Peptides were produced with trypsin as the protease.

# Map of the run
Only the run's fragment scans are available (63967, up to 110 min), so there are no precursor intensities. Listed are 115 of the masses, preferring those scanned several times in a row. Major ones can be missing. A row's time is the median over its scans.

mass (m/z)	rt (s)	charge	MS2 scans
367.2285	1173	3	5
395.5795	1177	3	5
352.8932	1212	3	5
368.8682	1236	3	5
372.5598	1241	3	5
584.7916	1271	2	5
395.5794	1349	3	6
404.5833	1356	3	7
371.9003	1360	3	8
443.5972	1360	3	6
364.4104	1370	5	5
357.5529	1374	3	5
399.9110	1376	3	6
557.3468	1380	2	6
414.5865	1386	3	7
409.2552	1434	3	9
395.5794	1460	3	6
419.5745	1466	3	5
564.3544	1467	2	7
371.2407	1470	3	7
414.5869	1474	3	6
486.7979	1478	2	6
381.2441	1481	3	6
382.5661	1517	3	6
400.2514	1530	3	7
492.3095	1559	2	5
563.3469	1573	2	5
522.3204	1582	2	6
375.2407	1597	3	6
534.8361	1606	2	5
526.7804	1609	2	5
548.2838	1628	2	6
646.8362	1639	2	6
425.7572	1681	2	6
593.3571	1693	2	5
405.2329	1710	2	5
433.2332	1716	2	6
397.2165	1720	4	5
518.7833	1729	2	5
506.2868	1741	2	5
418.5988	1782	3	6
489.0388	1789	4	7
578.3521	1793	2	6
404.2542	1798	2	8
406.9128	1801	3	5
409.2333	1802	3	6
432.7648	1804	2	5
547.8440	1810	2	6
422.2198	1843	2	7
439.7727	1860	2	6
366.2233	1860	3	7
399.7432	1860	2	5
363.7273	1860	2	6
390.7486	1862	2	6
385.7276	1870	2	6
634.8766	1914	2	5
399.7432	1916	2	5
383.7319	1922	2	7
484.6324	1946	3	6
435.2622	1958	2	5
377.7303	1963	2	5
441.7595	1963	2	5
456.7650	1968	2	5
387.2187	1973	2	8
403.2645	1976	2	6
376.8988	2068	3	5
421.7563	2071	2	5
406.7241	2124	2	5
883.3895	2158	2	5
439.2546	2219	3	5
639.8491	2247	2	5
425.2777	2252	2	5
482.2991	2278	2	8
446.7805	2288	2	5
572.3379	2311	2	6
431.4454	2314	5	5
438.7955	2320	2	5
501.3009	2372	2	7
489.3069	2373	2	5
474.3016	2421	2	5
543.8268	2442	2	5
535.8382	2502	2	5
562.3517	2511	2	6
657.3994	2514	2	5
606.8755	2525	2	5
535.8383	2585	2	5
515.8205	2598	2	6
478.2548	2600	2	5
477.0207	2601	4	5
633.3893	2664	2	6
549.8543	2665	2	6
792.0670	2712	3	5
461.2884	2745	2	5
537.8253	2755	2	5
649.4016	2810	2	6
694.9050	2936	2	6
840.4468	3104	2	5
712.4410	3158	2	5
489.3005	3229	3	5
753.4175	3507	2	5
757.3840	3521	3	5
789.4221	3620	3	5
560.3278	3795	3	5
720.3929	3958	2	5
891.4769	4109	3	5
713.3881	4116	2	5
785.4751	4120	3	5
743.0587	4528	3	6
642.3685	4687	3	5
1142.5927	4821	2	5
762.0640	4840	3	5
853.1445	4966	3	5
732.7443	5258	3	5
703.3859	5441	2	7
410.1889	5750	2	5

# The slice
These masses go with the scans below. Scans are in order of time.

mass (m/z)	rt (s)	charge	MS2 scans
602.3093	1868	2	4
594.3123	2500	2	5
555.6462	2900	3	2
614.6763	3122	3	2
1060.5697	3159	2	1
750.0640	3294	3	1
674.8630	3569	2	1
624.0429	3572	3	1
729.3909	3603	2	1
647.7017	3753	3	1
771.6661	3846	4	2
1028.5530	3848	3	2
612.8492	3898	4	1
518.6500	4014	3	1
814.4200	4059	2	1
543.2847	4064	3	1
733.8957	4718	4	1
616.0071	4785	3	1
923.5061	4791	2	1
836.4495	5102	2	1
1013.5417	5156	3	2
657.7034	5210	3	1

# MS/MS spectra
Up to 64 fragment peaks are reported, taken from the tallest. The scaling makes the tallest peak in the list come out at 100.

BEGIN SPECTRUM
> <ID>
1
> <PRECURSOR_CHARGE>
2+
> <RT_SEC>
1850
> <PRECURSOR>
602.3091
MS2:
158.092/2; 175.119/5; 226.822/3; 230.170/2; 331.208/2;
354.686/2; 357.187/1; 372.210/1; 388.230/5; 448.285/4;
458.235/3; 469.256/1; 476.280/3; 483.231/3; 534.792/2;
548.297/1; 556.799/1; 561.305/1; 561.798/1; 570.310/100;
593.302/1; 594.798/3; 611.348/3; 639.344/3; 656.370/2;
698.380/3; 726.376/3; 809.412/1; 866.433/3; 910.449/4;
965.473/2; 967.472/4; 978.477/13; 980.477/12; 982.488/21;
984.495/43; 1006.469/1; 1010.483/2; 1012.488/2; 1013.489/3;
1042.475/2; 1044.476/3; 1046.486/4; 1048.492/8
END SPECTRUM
Top hit: [TMTpro]-GNYSM[Oxidation]GVR
Confidence: 90%
Lower-ranked matches: none close
Assignments:
- 570.310: precursor-CH4SO²⁺
- 175.119: y1
- 448.285: a2
- 639.344: b3
- 866.433: b6-CH4SO
- 726.376: b4
- 611.348: a3
- 698.380: a4
- 476.280: b2
- 331.208: y3
- 158.092: y1-NH3
- 809.412: b5-CH4SO
- 593.302: precursor-H2O²⁺

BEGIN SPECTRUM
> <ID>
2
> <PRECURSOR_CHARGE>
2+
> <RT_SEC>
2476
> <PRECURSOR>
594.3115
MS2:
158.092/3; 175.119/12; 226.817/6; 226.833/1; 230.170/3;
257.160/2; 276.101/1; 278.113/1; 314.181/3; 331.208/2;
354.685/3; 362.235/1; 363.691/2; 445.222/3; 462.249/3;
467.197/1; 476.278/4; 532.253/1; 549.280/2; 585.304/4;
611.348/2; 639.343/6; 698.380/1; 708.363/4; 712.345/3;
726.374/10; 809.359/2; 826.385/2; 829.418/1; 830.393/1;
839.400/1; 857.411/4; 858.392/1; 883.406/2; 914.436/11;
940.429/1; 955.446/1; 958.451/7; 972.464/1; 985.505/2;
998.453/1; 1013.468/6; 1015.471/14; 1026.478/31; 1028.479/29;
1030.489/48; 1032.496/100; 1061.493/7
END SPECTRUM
Relative to scan 1, the neutral mass is about 16.00 Da lighter. Recurring here: that scan's b2, b3, b4, y1 and y3.
Top hit: [TMTpro]-GNYSMGVR
Confidence: 99%
Lower-ranked matches: none close
Assignments:
- 175.119: y1
- 914.436: b6
- 726.374: b4
- 639.343: b3
- 476.278: b2
- 708.363: b4-H2O
- 585.304: precursor-H2O²⁺
- 857.411: b5
- 314.181: y3-NH3
- 462.249: y4
- 712.345: y6
- 158.092: y1-NH3
- 445.222: y4-NH3
- 549.280: y5
- 331.208: y3
- 809.359: y7-NH3
- 611.348: a3
- 826.385: y7
- 257.160: y2-NH3
- 362.235: b1
- 698.380: a4
- 839.400: b5-H2O
- 829.418: a5
- 532.253: y5-NH3
- 276.101: SMG internal

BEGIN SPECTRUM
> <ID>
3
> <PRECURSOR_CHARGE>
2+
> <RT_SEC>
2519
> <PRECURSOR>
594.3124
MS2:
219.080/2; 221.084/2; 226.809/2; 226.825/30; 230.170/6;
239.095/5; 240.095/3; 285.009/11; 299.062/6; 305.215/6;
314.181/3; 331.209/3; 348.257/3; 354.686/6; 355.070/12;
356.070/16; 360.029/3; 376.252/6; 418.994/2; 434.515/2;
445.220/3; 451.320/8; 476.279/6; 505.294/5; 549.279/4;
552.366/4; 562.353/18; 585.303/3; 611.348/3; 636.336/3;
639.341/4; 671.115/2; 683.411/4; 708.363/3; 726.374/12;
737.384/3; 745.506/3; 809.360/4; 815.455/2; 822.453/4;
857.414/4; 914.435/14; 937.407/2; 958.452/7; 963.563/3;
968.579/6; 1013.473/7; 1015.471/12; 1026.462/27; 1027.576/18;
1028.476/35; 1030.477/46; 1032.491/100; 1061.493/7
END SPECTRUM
Same precursor as scan 2. Recurring here: scan 2's b2, b3, b4, b5, b6, y3 and y5.
Top hit: [TMTpro]-GNYSMGVR
Confidence: 90%
Lower-ranked matches: none close
Assignments:
- 914.435: b6
- 726.374: b4
- 305.215: tag ion
- 476.279: b2
- 639.341: b3
- 809.360: y7-NH3
- 549.279: y5
- 857.414: b5
- 708.363: b4-H2O
- 314.181: y3-NH3
- 585.303: precursor-H2O²⁺
- 445.220: y4-NH3
- 331.209: y3
- 611.348: a3

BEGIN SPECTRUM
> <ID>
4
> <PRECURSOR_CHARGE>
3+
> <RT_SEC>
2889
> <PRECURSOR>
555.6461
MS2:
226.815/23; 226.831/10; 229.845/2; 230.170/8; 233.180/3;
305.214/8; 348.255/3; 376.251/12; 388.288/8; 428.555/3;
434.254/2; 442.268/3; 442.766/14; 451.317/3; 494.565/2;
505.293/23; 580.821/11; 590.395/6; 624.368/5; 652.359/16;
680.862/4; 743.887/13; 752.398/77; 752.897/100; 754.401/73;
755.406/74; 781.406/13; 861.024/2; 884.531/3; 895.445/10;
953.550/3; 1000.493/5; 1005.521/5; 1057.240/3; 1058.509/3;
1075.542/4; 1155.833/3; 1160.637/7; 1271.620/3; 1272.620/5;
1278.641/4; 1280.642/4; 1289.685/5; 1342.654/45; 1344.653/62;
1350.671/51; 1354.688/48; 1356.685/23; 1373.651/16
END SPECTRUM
Top hit: [TMTpro]-AEFENYK[TMTpro]R
Confidence: 99%
Lower-ranked matches: none close
Assignments:
- 505.293: b2
- 652.359: b3
- 442.766: y4²⁺
- 781.406: b4
- 376.251: b1
- 580.821: y6²⁺
- 895.445: b5
- 305.214: tag ion
- 1160.637: y6
- 590.395: y2-NH3
- 624.368: a3
- 1289.685: y7
- 1058.509: b6
- 348.255: a1
- 884.531: y4
- 434.254: y4-NH3²⁺

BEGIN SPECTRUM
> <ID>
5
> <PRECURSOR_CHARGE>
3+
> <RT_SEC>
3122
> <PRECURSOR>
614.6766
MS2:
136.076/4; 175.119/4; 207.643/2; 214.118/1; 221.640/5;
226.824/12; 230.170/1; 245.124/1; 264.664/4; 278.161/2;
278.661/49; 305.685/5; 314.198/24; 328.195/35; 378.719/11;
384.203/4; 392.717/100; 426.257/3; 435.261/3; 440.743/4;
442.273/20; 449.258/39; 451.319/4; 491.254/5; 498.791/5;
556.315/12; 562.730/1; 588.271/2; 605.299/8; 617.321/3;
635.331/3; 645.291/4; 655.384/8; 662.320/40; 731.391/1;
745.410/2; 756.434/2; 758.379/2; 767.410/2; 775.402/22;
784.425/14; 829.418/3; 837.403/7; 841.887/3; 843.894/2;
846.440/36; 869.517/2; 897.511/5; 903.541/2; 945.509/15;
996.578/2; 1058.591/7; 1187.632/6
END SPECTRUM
Top hit: [TMTpro]-HNVELVAIGNGTASR
Confidence: 99%
Lower-ranked matches: none close
Assignments:
- 392.717: b4²⁺
- 278.661: b2²⁺
- 662.320: y7
- 449.258: b5²⁺
- 846.440: y9
- 328.195: b3²⁺
- 775.402: y8
- 442.273: b1
- 945.509: y10
- 784.425: b4
- 556.315: b2
- 605.299: y6
- 655.384: b3
- 1058.591: y11
- 1187.632: y12
- 221.640: b1²⁺
- 897.511: b5
- 498.791: b6²⁺
- 491.254: y5
- 645.291: y7-NH3
- 384.203: b4-NH3²⁺
- 440.743: b5-NH3²⁺
- 175.119: y1
- 829.418: y9-NH3
- 758.379: y8-NH3
- 996.578: b6
- 869.517: a5
- 588.271: y6-NH3
- 756.434: a4
- 214.118: NV internal
- 245.124: y2-NH3

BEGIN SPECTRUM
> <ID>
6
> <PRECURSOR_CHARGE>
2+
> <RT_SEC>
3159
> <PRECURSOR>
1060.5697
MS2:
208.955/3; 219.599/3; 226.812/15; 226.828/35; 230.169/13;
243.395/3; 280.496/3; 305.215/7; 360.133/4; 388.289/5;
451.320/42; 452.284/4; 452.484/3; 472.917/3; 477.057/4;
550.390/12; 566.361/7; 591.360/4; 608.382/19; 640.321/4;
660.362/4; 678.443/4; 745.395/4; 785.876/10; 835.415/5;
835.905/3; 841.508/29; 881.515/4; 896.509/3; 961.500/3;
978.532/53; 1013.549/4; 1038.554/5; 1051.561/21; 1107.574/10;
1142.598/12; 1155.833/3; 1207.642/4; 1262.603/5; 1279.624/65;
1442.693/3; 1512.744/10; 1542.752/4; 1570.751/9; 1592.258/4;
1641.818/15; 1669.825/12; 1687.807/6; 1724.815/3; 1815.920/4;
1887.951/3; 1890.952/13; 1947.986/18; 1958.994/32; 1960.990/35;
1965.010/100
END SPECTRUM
Top hit: [TMTpro]-FRPGTDEGDYQVK[TMTpro]
Confidence: 99%
Lower-ranked matches: none close
Assignments:
- 1279.624: b9
- 978.532: b6
- 451.320: y1
- 841.508: y4
- 1051.561: precursor-H2O²⁺
- 608.382: b2
- 1641.818: a12
- 1142.598: y7
- 550.390: y2
- 1669.825: b12
- 1107.574: b7
- 785.876: b11²⁺
- 1512.744: y11
- 1570.751: b11
- 305.215: tag ion
- 1262.603: b9-NH3
- 835.415: b12²⁺
- 640.321: b9²⁺
- 591.360: b2-NH3
- 678.443: y3
- 1542.752: a11
- 1013.549: y6
- 452.284: b1
- 1442.693: b10
- 961.500: b6-NH3

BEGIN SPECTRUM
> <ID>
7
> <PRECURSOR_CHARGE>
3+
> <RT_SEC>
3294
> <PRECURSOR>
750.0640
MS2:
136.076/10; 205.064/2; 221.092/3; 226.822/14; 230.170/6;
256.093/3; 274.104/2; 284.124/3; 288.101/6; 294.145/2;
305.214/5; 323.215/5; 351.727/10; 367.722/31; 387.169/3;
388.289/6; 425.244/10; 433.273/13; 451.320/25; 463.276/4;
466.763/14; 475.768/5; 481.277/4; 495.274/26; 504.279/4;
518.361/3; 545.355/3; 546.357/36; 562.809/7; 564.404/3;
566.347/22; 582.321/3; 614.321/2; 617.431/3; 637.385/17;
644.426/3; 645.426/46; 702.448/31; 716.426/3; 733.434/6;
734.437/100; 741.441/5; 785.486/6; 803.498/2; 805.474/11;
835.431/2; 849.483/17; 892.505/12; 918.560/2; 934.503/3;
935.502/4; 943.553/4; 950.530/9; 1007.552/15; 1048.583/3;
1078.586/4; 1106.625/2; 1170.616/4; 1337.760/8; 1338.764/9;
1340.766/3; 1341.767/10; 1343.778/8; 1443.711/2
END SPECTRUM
Top hit: [TMTpro]-GAIVGM[Oxidation]TGYGESAPADK[TMTpro]
Confidence: 99%
Lower-ranked matches: none close
Assignments:
- 734.437: y4
- 645.426: b4
- 546.357: b3
- 702.448: b5
- 367.722: y4²⁺
- 451.320: y1
- 566.347: y2
- 637.385: y3
- 849.483: b6
- 1007.552: b8
- 433.273: b2
- 892.505: y6
- 805.474: y5
- 136.076: immonium Y
- 950.530: b7
- 785.486: b6-CH4SO
- 305.214: tag ion
- 943.553: b8-CH4SO
- 1170.616: b9
- 518.361: a3
- 256.093: GES-H2O internal
- 716.426: y4-H2O
- 284.124: PAD internal
- 221.092: GY internal
- 617.431: a4
- 205.064: GM[Oxidation] internal
- 274.104: GES internal
- 1443.711: b12

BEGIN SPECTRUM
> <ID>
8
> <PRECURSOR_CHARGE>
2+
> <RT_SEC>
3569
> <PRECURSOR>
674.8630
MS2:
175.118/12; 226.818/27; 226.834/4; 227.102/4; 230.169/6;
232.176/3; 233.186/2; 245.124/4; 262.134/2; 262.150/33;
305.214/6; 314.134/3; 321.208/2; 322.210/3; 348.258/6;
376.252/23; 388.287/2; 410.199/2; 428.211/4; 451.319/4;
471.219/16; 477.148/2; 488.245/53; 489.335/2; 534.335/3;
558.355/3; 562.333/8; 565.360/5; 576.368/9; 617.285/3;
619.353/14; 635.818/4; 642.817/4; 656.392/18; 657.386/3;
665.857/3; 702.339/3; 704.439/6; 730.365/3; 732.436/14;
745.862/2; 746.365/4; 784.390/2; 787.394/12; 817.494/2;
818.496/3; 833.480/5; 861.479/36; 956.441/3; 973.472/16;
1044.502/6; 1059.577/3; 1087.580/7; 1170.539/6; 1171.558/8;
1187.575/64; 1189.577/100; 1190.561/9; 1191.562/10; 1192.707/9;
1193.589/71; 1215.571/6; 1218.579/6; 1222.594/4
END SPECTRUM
Top hit: [TMTpro]-AWGLEPESR
Confidence: 99%
Lower-ranked matches: none close
Assignments:
- 488.245: y4
- 861.479: b5
- 262.150: y2
- 376.252: b1
- 973.472: y8
- 471.219: y4-NH3
- 732.436: b4
- 619.353: b3
- 787.394: y7
- 175.118: y1
- 562.333: b2
- 1087.580: b7
- 305.214: tag ion
- 348.258: a1
- 704.439: a4
- 833.480: a5
- 245.124: y2-NH3
- 617.285: y5
- 1059.577: a7
- 665.857: precursor-H2O²⁺
- 314.134: PES internal
- 956.441: y8-NH3
- 534.335: a2
- 730.365: y6

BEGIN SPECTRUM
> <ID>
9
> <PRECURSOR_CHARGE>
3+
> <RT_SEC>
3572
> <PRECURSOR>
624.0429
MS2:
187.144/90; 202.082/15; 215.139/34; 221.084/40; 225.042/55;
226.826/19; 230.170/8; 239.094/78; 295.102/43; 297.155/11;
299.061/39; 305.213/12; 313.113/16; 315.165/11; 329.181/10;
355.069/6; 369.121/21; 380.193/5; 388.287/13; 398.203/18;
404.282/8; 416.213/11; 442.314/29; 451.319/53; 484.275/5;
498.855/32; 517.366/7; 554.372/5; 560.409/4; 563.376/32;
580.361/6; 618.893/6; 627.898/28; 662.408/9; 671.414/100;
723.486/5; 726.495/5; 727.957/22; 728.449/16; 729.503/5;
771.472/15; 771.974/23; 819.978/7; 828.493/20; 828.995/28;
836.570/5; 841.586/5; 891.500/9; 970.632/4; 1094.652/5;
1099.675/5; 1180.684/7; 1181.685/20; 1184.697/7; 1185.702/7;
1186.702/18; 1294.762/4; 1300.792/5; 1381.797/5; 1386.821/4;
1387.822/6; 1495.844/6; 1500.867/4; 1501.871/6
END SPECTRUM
Top hit: TLNSLSEELK[TMTpro]K[TMTpro]
Confidence: 99%
Lower-ranked matches: none close
Assignments:
- 671.414: y6²⁺
- 187.144: a2
- 451.319: y1
- 215.139: b2
- 563.376: y4²⁺
- 498.855: y3²⁺
- 442.314: y2²⁺
- 828.995: y9²⁺ 13C
- 627.898: y5²⁺
- 771.974: y8²⁺ 13C
- 727.957: y7²⁺
- 828.493: y9²⁺
- 398.203: b4-H2O
- 771.472: y8²⁺
- 202.082: NS internal
- 305.213: tag ion
- 315.165: LNS internal
- 416.213: b4
- 297.155: LNS-H2O internal
- 329.181: b3
- 662.408: y6-H2O²⁺
- 819.978: y9-NH3²⁺
- 618.893: y5-H2O²⁺
- 554.372: y4-H2O²⁺

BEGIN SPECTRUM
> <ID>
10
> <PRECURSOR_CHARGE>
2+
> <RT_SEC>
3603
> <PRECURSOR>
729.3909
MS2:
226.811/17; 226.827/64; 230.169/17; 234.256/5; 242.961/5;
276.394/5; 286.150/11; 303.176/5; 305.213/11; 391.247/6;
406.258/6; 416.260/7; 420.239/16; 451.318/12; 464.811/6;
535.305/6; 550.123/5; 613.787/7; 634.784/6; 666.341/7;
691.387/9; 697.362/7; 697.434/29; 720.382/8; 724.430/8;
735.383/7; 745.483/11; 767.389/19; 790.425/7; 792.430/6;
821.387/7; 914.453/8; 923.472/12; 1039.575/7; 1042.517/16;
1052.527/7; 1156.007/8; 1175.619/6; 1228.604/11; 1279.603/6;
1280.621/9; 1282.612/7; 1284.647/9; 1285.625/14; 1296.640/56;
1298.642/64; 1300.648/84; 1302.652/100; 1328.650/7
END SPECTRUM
Top hit: [TMTpro]-TEMTFQIQR
Confidence: 99%
Lower-ranked matches: none close
Assignments:
- 767.389: b4
- 1042.517: b6
- 923.472: y7
- 286.150: y2-NH3
- 305.213: tag ion
- 691.387: y5
- 720.382: precursor-H2O²⁺
- 914.453: b5
- 1052.527: y8
- 416.260: y3
- 666.341: b3
- 406.258: b1
- 792.430: y6
- 535.305: b2
- 303.176: y2

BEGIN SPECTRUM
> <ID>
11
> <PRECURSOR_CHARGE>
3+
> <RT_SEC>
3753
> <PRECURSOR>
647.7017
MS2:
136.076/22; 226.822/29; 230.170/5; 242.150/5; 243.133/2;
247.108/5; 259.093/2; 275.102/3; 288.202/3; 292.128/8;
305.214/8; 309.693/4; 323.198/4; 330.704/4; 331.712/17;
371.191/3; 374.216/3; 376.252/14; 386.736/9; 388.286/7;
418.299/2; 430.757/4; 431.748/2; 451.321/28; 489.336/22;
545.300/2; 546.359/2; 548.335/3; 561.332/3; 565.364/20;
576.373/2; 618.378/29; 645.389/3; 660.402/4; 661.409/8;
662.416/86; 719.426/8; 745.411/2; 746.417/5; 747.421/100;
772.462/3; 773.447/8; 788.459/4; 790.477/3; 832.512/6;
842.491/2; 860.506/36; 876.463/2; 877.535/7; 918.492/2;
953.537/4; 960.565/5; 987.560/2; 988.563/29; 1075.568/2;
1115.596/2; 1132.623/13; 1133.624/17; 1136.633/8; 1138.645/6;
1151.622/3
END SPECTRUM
Top hit: [TMTpro]-AIEELQYQPNK[TMTpro]
Confidence: 99%
Lower-ranked matches: none close
Assignments:
- 747.421: b4
- 662.416: y3
- 860.506: b5
- 988.563: b6
- 618.378: b3
- 451.321: y1
- 136.076: immonium Y
- 489.336: b2
- 565.364: y2
- 331.712: y3²⁺
- 1133.624: b7-H2O
- 376.252: b1
- 305.214: tag ion
- 773.447: y4-NH3
- 719.426: a4
- 292.128: QY internal
- 832.512: a5
- 960.565: a6
- 242.150: LQ internal
- 323.198: y3-NH3²⁺
- 953.537: y5
- 772.462: y4-H2O
- 1151.622: b7
- 645.389: y3-NH3
- 548.335: y2-NH3
- 790.477: y4
- 371.191: ELQ internal
- 842.491: b5-H2O
- 243.133: IE internal
- 259.093: EE internal

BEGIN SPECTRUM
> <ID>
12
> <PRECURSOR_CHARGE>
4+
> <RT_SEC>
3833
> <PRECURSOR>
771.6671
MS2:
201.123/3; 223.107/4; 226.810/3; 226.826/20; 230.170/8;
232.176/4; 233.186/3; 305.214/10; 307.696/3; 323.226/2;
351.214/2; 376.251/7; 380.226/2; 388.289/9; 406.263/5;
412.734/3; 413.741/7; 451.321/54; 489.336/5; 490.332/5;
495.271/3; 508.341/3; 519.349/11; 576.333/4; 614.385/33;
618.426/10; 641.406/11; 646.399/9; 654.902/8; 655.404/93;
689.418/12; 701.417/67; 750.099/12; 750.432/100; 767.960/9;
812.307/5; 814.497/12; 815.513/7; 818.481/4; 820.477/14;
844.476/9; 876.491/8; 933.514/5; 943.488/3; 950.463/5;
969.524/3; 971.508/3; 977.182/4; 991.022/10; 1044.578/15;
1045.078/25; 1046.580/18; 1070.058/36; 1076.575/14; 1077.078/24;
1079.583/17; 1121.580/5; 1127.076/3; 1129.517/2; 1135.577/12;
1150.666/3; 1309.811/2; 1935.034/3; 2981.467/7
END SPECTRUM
Top hit: [TMTpro]-TIVSDGK[TMTpro]PQTDN[Deamidated]DTGMISYK[TMTpro]
Confidence: 75%
Lower-ranked matches: another sequence or form, probability 25%
Assignments:
- 655.404: b7²⁺
- 701.417: y3
- 451.321: y1
- 1070.058: b15²⁺
- 614.385: y2
- 820.477: b5
- 1135.577: b16²⁺
- 814.497: y4
- 519.349: b2
- 991.022: b13²⁺
- 305.214: tag ion
- 767.960: b9²⁺
- 646.399: b7-H2O²⁺
- 933.514: b12²⁺
- 406.263: b1
- 490.332: GK[TMTpro] internal
- 818.481: b10²⁺
- 1127.076: b16-NH3²⁺
- 307.696: y2²⁺
- 201.123: IS internal
- 1309.811: b7
- 351.214: y3²⁺

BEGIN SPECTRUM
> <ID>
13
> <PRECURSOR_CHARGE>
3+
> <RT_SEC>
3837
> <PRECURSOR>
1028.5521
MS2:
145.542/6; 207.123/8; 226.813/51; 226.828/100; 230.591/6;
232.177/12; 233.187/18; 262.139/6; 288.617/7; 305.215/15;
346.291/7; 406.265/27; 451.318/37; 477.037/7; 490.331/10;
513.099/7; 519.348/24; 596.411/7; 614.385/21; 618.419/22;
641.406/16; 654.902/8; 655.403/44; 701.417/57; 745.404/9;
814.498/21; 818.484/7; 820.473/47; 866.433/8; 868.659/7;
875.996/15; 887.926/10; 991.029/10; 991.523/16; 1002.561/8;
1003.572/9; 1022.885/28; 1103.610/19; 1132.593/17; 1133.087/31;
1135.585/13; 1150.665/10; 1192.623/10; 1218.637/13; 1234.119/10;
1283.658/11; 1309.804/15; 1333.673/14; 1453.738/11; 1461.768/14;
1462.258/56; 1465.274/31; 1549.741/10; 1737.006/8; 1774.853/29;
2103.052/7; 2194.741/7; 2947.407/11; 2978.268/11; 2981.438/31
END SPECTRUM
Top hit: [TMTpro]-TIVSDGK[TMTpro]PQTDN[Deamidated]DTGMISYK[TMTpro]
Confidence: 99%
Lower-ranked matches: none close
Assignments:
- 701.417: y3
- 820.473: b5
- 655.403: b7²⁺
- 451.318: y1
- 1133.087: y15²⁺ 13C
- 1774.853: y13
- 1022.885: precursor-NH3³⁺
- 406.265: b1
- 519.348: b2
- 618.419: b3
- 614.385: y2
- 814.498: y4
- 1103.610: y7
- 1132.593: y15²⁺
- 991.523: b13²⁺ 13C
- 875.996: b11²⁺
- 1309.804: b7
- 305.215: tag ion
- 1333.673: y9
- 1218.637: y8
- 1135.585: b16²⁺
- 490.331: GK[TMTpro] internal
- 991.029: b13²⁺
- 887.926: y13²⁺
- 1549.741: y11
- 1003.572: y6 13C
- 1002.561: y6
- 818.484: b10²⁺

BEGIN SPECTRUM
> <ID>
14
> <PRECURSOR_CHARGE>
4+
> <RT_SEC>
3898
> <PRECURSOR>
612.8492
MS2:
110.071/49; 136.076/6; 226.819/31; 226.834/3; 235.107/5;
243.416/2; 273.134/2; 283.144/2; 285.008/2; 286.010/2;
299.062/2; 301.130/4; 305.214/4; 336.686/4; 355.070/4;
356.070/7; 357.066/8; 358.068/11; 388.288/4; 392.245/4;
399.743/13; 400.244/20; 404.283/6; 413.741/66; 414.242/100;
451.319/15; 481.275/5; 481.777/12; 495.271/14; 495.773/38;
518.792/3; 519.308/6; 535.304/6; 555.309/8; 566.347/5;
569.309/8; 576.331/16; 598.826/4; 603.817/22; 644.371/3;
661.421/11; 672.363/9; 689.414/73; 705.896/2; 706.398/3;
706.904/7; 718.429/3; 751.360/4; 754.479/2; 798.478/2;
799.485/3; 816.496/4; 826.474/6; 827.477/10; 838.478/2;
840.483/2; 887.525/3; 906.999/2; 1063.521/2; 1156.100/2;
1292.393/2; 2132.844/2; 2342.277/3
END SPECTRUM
Top hit: [TMTpro]-TEHPGPLPETVVAHLDK[TMTpro]
Confidence: 99%
Lower-ranked matches: none close
Assignments:
- 110.071: immonium H
- 451.319: y1
- 399.743: y4-H2O²⁺
- 661.421: y3-H2O
- 672.363: b3
- 706.904: y10²⁺
- 535.304: b2
- 566.347: y2
- 305.214: tag ion
- 336.686: b3²⁺
- 816.496: y4
- 644.371: a3
- 518.792: b7²⁺
- 887.525: y5
- 840.483: y13²⁺
- 798.478: y4-H2O

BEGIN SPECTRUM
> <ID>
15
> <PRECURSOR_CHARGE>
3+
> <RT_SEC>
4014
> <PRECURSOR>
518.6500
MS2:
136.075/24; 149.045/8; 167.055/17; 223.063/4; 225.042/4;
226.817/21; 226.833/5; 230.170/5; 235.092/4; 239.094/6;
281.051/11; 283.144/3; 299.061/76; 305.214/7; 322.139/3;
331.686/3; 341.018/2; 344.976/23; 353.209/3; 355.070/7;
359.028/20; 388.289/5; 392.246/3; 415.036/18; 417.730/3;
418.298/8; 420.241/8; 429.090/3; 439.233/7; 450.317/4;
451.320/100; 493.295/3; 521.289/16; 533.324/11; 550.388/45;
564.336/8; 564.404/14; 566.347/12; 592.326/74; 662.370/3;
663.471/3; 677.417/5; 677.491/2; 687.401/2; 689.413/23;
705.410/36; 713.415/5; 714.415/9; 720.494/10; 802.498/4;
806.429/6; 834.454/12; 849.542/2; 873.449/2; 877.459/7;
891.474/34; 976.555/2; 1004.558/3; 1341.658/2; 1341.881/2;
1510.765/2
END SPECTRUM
Top hit: [TMTpro]-SQ[Deamidated]AIEGLVK[TMTpro]
Confidence: 99%
Lower-ranked matches: none close
Assignments:
- 451.320: y1
- 592.326: b3
- 550.388: y2
- 705.410: b4
- 891.474: b6
- 521.289: b2
- 834.454: b5
- 720.494: y4
- 564.336: a3
- 305.214: tag ion
- 677.417: a4
- 663.471: y3
- 493.295: a2
- 1004.558: b7
- 392.246: b1
- 687.401: b4-H2O
- 849.542: y5

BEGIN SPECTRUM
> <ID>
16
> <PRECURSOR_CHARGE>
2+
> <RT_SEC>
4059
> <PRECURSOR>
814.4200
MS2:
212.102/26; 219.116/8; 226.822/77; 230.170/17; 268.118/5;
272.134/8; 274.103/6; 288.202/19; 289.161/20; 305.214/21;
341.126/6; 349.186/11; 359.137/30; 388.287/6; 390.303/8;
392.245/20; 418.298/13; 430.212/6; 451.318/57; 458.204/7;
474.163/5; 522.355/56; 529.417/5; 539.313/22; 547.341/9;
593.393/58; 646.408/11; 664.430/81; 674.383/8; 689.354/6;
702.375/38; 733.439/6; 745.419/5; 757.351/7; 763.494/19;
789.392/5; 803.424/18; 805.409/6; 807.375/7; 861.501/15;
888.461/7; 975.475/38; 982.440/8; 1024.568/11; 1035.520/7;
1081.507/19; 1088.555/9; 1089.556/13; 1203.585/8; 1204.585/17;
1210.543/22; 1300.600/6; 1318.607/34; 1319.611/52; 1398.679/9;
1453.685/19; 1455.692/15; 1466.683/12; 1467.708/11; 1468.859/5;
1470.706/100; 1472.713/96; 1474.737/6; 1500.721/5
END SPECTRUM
Top hit: [TMTpro]-IEVSQYWENR
Confidence: 90%
Lower-ranked matches: none close
Assignments:
- 1210.543: y9
- 305.214: tag ion
- 289.161: y2
- 1081.507: y8
- 861.501: b5
- 418.298: b1
- 1024.568: b6
- 646.408: b3
- 547.341: b2
- 390.303: a1
- 982.440: y7
- 272.134: y2-NH3
- 805.409: precursor-H2O²⁺
- 733.439: b4
Another precursor seems to contribute: [TMTpro]-SFYTGDLDDPNM[Oxidation]VAAAK[TMTpro] [z=3] - y1 451.318, y2 522.355, b2 539.313, y3 593.393, y4 664.430, b3 702.375, y5 763.494, b4 803.424, b6 975.475, b7 1088.555, b8 1203.585, b9 1318.607

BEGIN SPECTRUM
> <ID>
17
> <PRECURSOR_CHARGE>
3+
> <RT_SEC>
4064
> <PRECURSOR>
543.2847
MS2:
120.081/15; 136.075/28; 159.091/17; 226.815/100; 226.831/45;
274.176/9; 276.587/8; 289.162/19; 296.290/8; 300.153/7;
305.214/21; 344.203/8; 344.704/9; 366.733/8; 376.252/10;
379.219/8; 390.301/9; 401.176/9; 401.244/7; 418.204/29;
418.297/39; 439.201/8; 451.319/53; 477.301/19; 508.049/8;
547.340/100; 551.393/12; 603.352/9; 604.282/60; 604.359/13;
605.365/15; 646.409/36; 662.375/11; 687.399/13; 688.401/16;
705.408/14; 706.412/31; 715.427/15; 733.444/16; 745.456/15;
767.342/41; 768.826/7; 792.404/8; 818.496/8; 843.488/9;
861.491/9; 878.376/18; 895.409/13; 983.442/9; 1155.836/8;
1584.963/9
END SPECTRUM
The same neutral mass as scan 16, in a different charge state and at about the same time. The peaks in common include scan 16's b1, b2, b3, b4, b5 and y2.
Top hit: [TMTpro]-IEVSQYWENR
Confidence: 99%
Lower-ranked matches: none close
Assignments:
- 547.340: b2
- 604.282: y4
- 767.342: y5
- 418.297: b1
- 646.409: b3
- 418.204: y3
- 136.075: immonium Y
- 305.214: tag ion
- 289.162: y2
- 878.376: y6-NH3
- 159.091: immonium W
- 733.444: b4
- 715.427: b4-H2O
- 895.409: y6
- 861.491: b5
- 390.301: a1
- 843.488: b5-H2O
- 401.176: y3-NH3
- 439.201: y6-H2O²⁺

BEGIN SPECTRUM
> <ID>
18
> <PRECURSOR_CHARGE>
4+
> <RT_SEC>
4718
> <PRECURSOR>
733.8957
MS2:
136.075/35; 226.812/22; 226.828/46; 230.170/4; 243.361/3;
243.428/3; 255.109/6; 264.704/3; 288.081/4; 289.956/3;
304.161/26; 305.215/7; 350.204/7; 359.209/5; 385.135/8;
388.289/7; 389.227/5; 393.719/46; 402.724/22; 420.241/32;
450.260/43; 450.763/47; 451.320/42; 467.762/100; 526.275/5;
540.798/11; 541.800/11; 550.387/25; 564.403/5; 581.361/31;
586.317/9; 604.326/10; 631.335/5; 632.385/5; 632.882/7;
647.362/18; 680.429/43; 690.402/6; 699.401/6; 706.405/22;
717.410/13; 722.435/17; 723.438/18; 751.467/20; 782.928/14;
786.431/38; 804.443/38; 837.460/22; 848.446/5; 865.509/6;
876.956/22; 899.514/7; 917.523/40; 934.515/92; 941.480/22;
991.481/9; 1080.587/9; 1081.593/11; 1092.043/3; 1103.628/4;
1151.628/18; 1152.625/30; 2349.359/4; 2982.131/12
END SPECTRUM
Top hit: [TMTpro]-YLVANSVEGMDADK[TMTpro]VTVLDER
Confidence: 99%
Lower-ranked matches: none close
Assignments:
- 680.429: b3
- 136.075: immonium Y
- 581.361: b2
- 304.161: y2
- 941.480: y14²⁺
- 876.956: y13²⁺
- 751.467: b4
- 782.928: y11²⁺
- 305.215: tag ion
- 632.882: y8²⁺ 13C
- 865.509: b5
- 848.446: y12²⁺
- 632.385: y8²⁺
- 631.335: y5
Another precursor seems to contribute: [TMTpro]-DPSLSLYAIPDGDVK[TMTpro] [z=3] - y1 451.320, y2 550.387, b3 604.326, b4 717.410, y4 722.435, b5 804.443, y5 837.460, b6 917.523, y6 934.515, b7 1080.587, b8 1151.628

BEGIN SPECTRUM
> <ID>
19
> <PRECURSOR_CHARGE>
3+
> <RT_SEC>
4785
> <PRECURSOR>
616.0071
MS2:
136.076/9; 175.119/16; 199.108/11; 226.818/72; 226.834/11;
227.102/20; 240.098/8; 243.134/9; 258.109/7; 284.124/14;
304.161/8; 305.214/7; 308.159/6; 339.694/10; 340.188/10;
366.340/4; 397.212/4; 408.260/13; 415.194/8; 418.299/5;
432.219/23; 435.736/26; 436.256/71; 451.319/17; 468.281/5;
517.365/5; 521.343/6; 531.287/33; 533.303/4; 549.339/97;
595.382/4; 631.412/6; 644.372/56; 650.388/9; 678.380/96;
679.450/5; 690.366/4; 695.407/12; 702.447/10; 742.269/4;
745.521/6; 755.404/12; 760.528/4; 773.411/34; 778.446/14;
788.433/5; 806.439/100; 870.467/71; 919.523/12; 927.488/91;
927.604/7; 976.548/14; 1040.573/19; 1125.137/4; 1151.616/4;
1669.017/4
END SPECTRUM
Top hit: [TMTpro]-MLEQLGPELVQER
Confidence: 70%
Lower-ranked matches: [TMTpro]-MIEQLGPELVQER, probability 30%
Assignments for the leading candidate:
- 806.439: b4
- 549.339: b2
- 678.380: b3
- 927.488: y8
- 870.467: y7
- 436.256: b1
- 644.372: y5
- 773.411: y6
- 531.287: y4
- 435.736: y7²⁺
- 432.219: y3
- 227.102: PE internal
- 1040.573: y9
- 175.119: y1
- 284.124: GPE internal
- 976.548: b6
- 778.446: a4
- 408.260: a1
- 755.404: y6-H2O
- 919.523: b5
- 199.108: PE-CO internal
- 340.188: PEL internal
- 650.388: a3
- 243.134: LE internal
- 240.098: EQ-H2O internal
- 415.194: y3-NH3
- 304.161: y2
- 258.109: EQ internal
- 305.214: tag ion
- 521.343: a2
- 788.433: b4-H2O

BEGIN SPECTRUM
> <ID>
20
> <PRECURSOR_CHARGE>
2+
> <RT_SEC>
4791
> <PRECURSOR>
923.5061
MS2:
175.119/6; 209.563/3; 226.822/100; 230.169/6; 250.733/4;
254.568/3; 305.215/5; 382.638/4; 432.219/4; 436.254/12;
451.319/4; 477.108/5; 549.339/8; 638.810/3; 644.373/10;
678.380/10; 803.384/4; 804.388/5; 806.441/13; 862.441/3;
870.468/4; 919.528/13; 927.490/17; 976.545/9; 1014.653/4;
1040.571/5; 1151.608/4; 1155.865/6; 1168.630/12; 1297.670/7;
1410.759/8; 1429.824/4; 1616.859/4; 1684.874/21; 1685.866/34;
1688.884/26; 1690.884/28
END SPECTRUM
Top hit: [TMTpro]-MLEQLGPELVQER
Confidence: 70%
Lower-ranked matches: [TMTpro]-MIEQLGPELVQER, probability 30%
Assignments for the leading candidate:
- 927.490: y8
- 806.441: b4
- 919.528: b5
- 436.254: b1
- 1168.630: y10
- 678.380: b3
- 644.373: y5
- 976.545: b6
- 1410.759: y12
- 549.339: b2
- 1297.670: y11
- 175.119: y1
- 305.215: tag ion
- 1040.571: y9
- 1151.608: y10-NH3
- 870.468: y7
- 432.219: y3

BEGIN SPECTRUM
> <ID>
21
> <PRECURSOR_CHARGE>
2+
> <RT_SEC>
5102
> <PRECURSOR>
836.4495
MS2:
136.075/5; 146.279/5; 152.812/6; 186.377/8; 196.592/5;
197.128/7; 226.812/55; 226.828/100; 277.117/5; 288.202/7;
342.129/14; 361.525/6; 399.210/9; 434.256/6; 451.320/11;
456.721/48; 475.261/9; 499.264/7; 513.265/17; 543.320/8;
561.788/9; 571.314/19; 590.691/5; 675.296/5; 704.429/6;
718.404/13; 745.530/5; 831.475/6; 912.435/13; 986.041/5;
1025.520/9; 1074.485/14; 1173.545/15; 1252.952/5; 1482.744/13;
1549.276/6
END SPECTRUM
Top hit: no reliable match

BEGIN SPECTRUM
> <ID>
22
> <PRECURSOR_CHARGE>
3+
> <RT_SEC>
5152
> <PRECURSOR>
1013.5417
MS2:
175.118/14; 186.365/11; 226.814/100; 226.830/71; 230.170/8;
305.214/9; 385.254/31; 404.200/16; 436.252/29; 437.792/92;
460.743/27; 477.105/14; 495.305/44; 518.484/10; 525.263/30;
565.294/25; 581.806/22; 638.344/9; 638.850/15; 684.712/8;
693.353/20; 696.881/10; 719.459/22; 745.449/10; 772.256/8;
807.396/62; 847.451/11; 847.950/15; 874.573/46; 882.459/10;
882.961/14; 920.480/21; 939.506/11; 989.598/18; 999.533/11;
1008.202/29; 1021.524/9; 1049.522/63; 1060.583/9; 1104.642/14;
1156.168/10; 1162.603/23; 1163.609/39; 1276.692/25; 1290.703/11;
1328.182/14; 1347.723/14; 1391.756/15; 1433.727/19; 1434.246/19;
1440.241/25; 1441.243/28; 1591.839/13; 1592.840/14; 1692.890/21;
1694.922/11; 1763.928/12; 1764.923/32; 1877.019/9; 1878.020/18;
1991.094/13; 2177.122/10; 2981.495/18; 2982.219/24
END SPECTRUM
Top hit: [TMTpro]-MEQNLELLATAETWDN[Deamidated]GK[TMTpro]PIR
Confidence: 99%
Lower-ranked matches: none close
Assignments:
- 437.792: y5²⁺
- 1049.522: b6
- 807.396: b4
- 874.573: y5
- 495.305: y6²⁺
- 385.254: y3
- 436.252: b1
- 565.294: b2
- 1162.603: b7
- 920.480: b5
- 1692.890: y12
- 693.353: b3
- 989.598: y6
- 1878.020: y14 13C
- 1391.756: y9
- 1592.840: y11 13C
- 882.961: y13²⁺ 13C
- 1104.642: y7
- 175.118: y1
- 1591.839: y11
- 1763.928: y13
- 1290.703: y8
- 882.459: y13²⁺
- 305.214: tag ion
- 1877.019: y14
- 1021.524: a6

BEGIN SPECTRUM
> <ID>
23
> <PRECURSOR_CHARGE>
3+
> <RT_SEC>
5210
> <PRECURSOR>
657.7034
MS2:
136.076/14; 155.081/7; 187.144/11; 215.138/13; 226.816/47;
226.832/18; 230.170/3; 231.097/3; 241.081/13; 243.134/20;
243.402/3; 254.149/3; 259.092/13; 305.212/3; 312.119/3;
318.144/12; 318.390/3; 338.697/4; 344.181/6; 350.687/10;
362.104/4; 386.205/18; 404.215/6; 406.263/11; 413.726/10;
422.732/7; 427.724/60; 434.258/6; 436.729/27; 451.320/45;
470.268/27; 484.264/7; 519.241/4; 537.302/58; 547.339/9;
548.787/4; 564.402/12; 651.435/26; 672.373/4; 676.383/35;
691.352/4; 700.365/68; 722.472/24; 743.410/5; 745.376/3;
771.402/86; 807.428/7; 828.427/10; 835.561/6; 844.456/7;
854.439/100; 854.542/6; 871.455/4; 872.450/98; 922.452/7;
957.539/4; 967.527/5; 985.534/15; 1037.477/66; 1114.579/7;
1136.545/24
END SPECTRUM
Top hit: [TMTpro]-ELEMDDVIASLK[TMTpro]
Confidence: 99%
Lower-ranked matches: none close
Assignments:
- 1037.477: b6
- 451.320: y1
- 676.383: b3
- 651.435: y3
- 722.472: y4
- 1136.545: b7
- 564.402: y2
- 406.263: a1
- 547.339: b2
- 922.452: b5
- 807.428: b4
- 434.258: b1
- 835.561: y5
- 362.104: MDD internal
- 305.212: tag ion

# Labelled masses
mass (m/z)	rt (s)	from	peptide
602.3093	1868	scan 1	[TMTpro]-GNYSM[Oxidation]GVR
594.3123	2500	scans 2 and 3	[TMTpro]-GNYSMGVR
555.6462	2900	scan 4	[TMTpro]-AEFENYK[TMTpro]R
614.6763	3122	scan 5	[TMTpro]-HNVELVAIGNGTASR
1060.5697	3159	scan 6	[TMTpro]-FRPGTDEGDYQVK[TMTpro]
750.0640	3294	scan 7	[TMTpro]-GAIVGM[Oxidation]TGYGESAPADK[TMTpro]
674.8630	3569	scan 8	[TMTpro]-AWGLEPESR
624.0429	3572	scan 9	TLNSLSEELK[TMTpro]K[TMTpro]
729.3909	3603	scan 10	[TMTpro]-TEMTFQIQR
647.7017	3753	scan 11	[TMTpro]-AIEELQYQPNK[TMTpro]
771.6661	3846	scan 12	[TMTpro]-TIVSDGK[TMTpro]PQTDN[Deamidated]DTGMISYK[TMTpro] (uncertain)
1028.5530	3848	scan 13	[TMTpro]-TIVSDGK[TMTpro]PQTDN[Deamidated]DTGMISYK[TMTpro]
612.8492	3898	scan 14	[TMTpro]-TEHPGPLPETVVAHLDK[TMTpro]
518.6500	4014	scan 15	[TMTpro]-SQ[Deamidated]AIEGLVK[TMTpro]
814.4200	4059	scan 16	[TMTpro]-IEVSQYWENR
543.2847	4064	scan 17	[TMTpro]-IEVSQYWENR
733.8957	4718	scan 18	[TMTpro]-YLVANSVEGMDADK[TMTpro]VTVLDER
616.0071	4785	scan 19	[TMTpro]-MLEQLGPELVQER (I or L uncertain)
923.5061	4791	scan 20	[TMTpro]-MLEQLGPELVQER (I or L uncertain)
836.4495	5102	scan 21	unlabelled
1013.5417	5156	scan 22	[TMTpro]-MEQNLELLATAETWDN[Deamidated]GK[TMTpro]PIR
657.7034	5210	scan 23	[TMTpro]-ELEMDDVIASLK[TMTpro]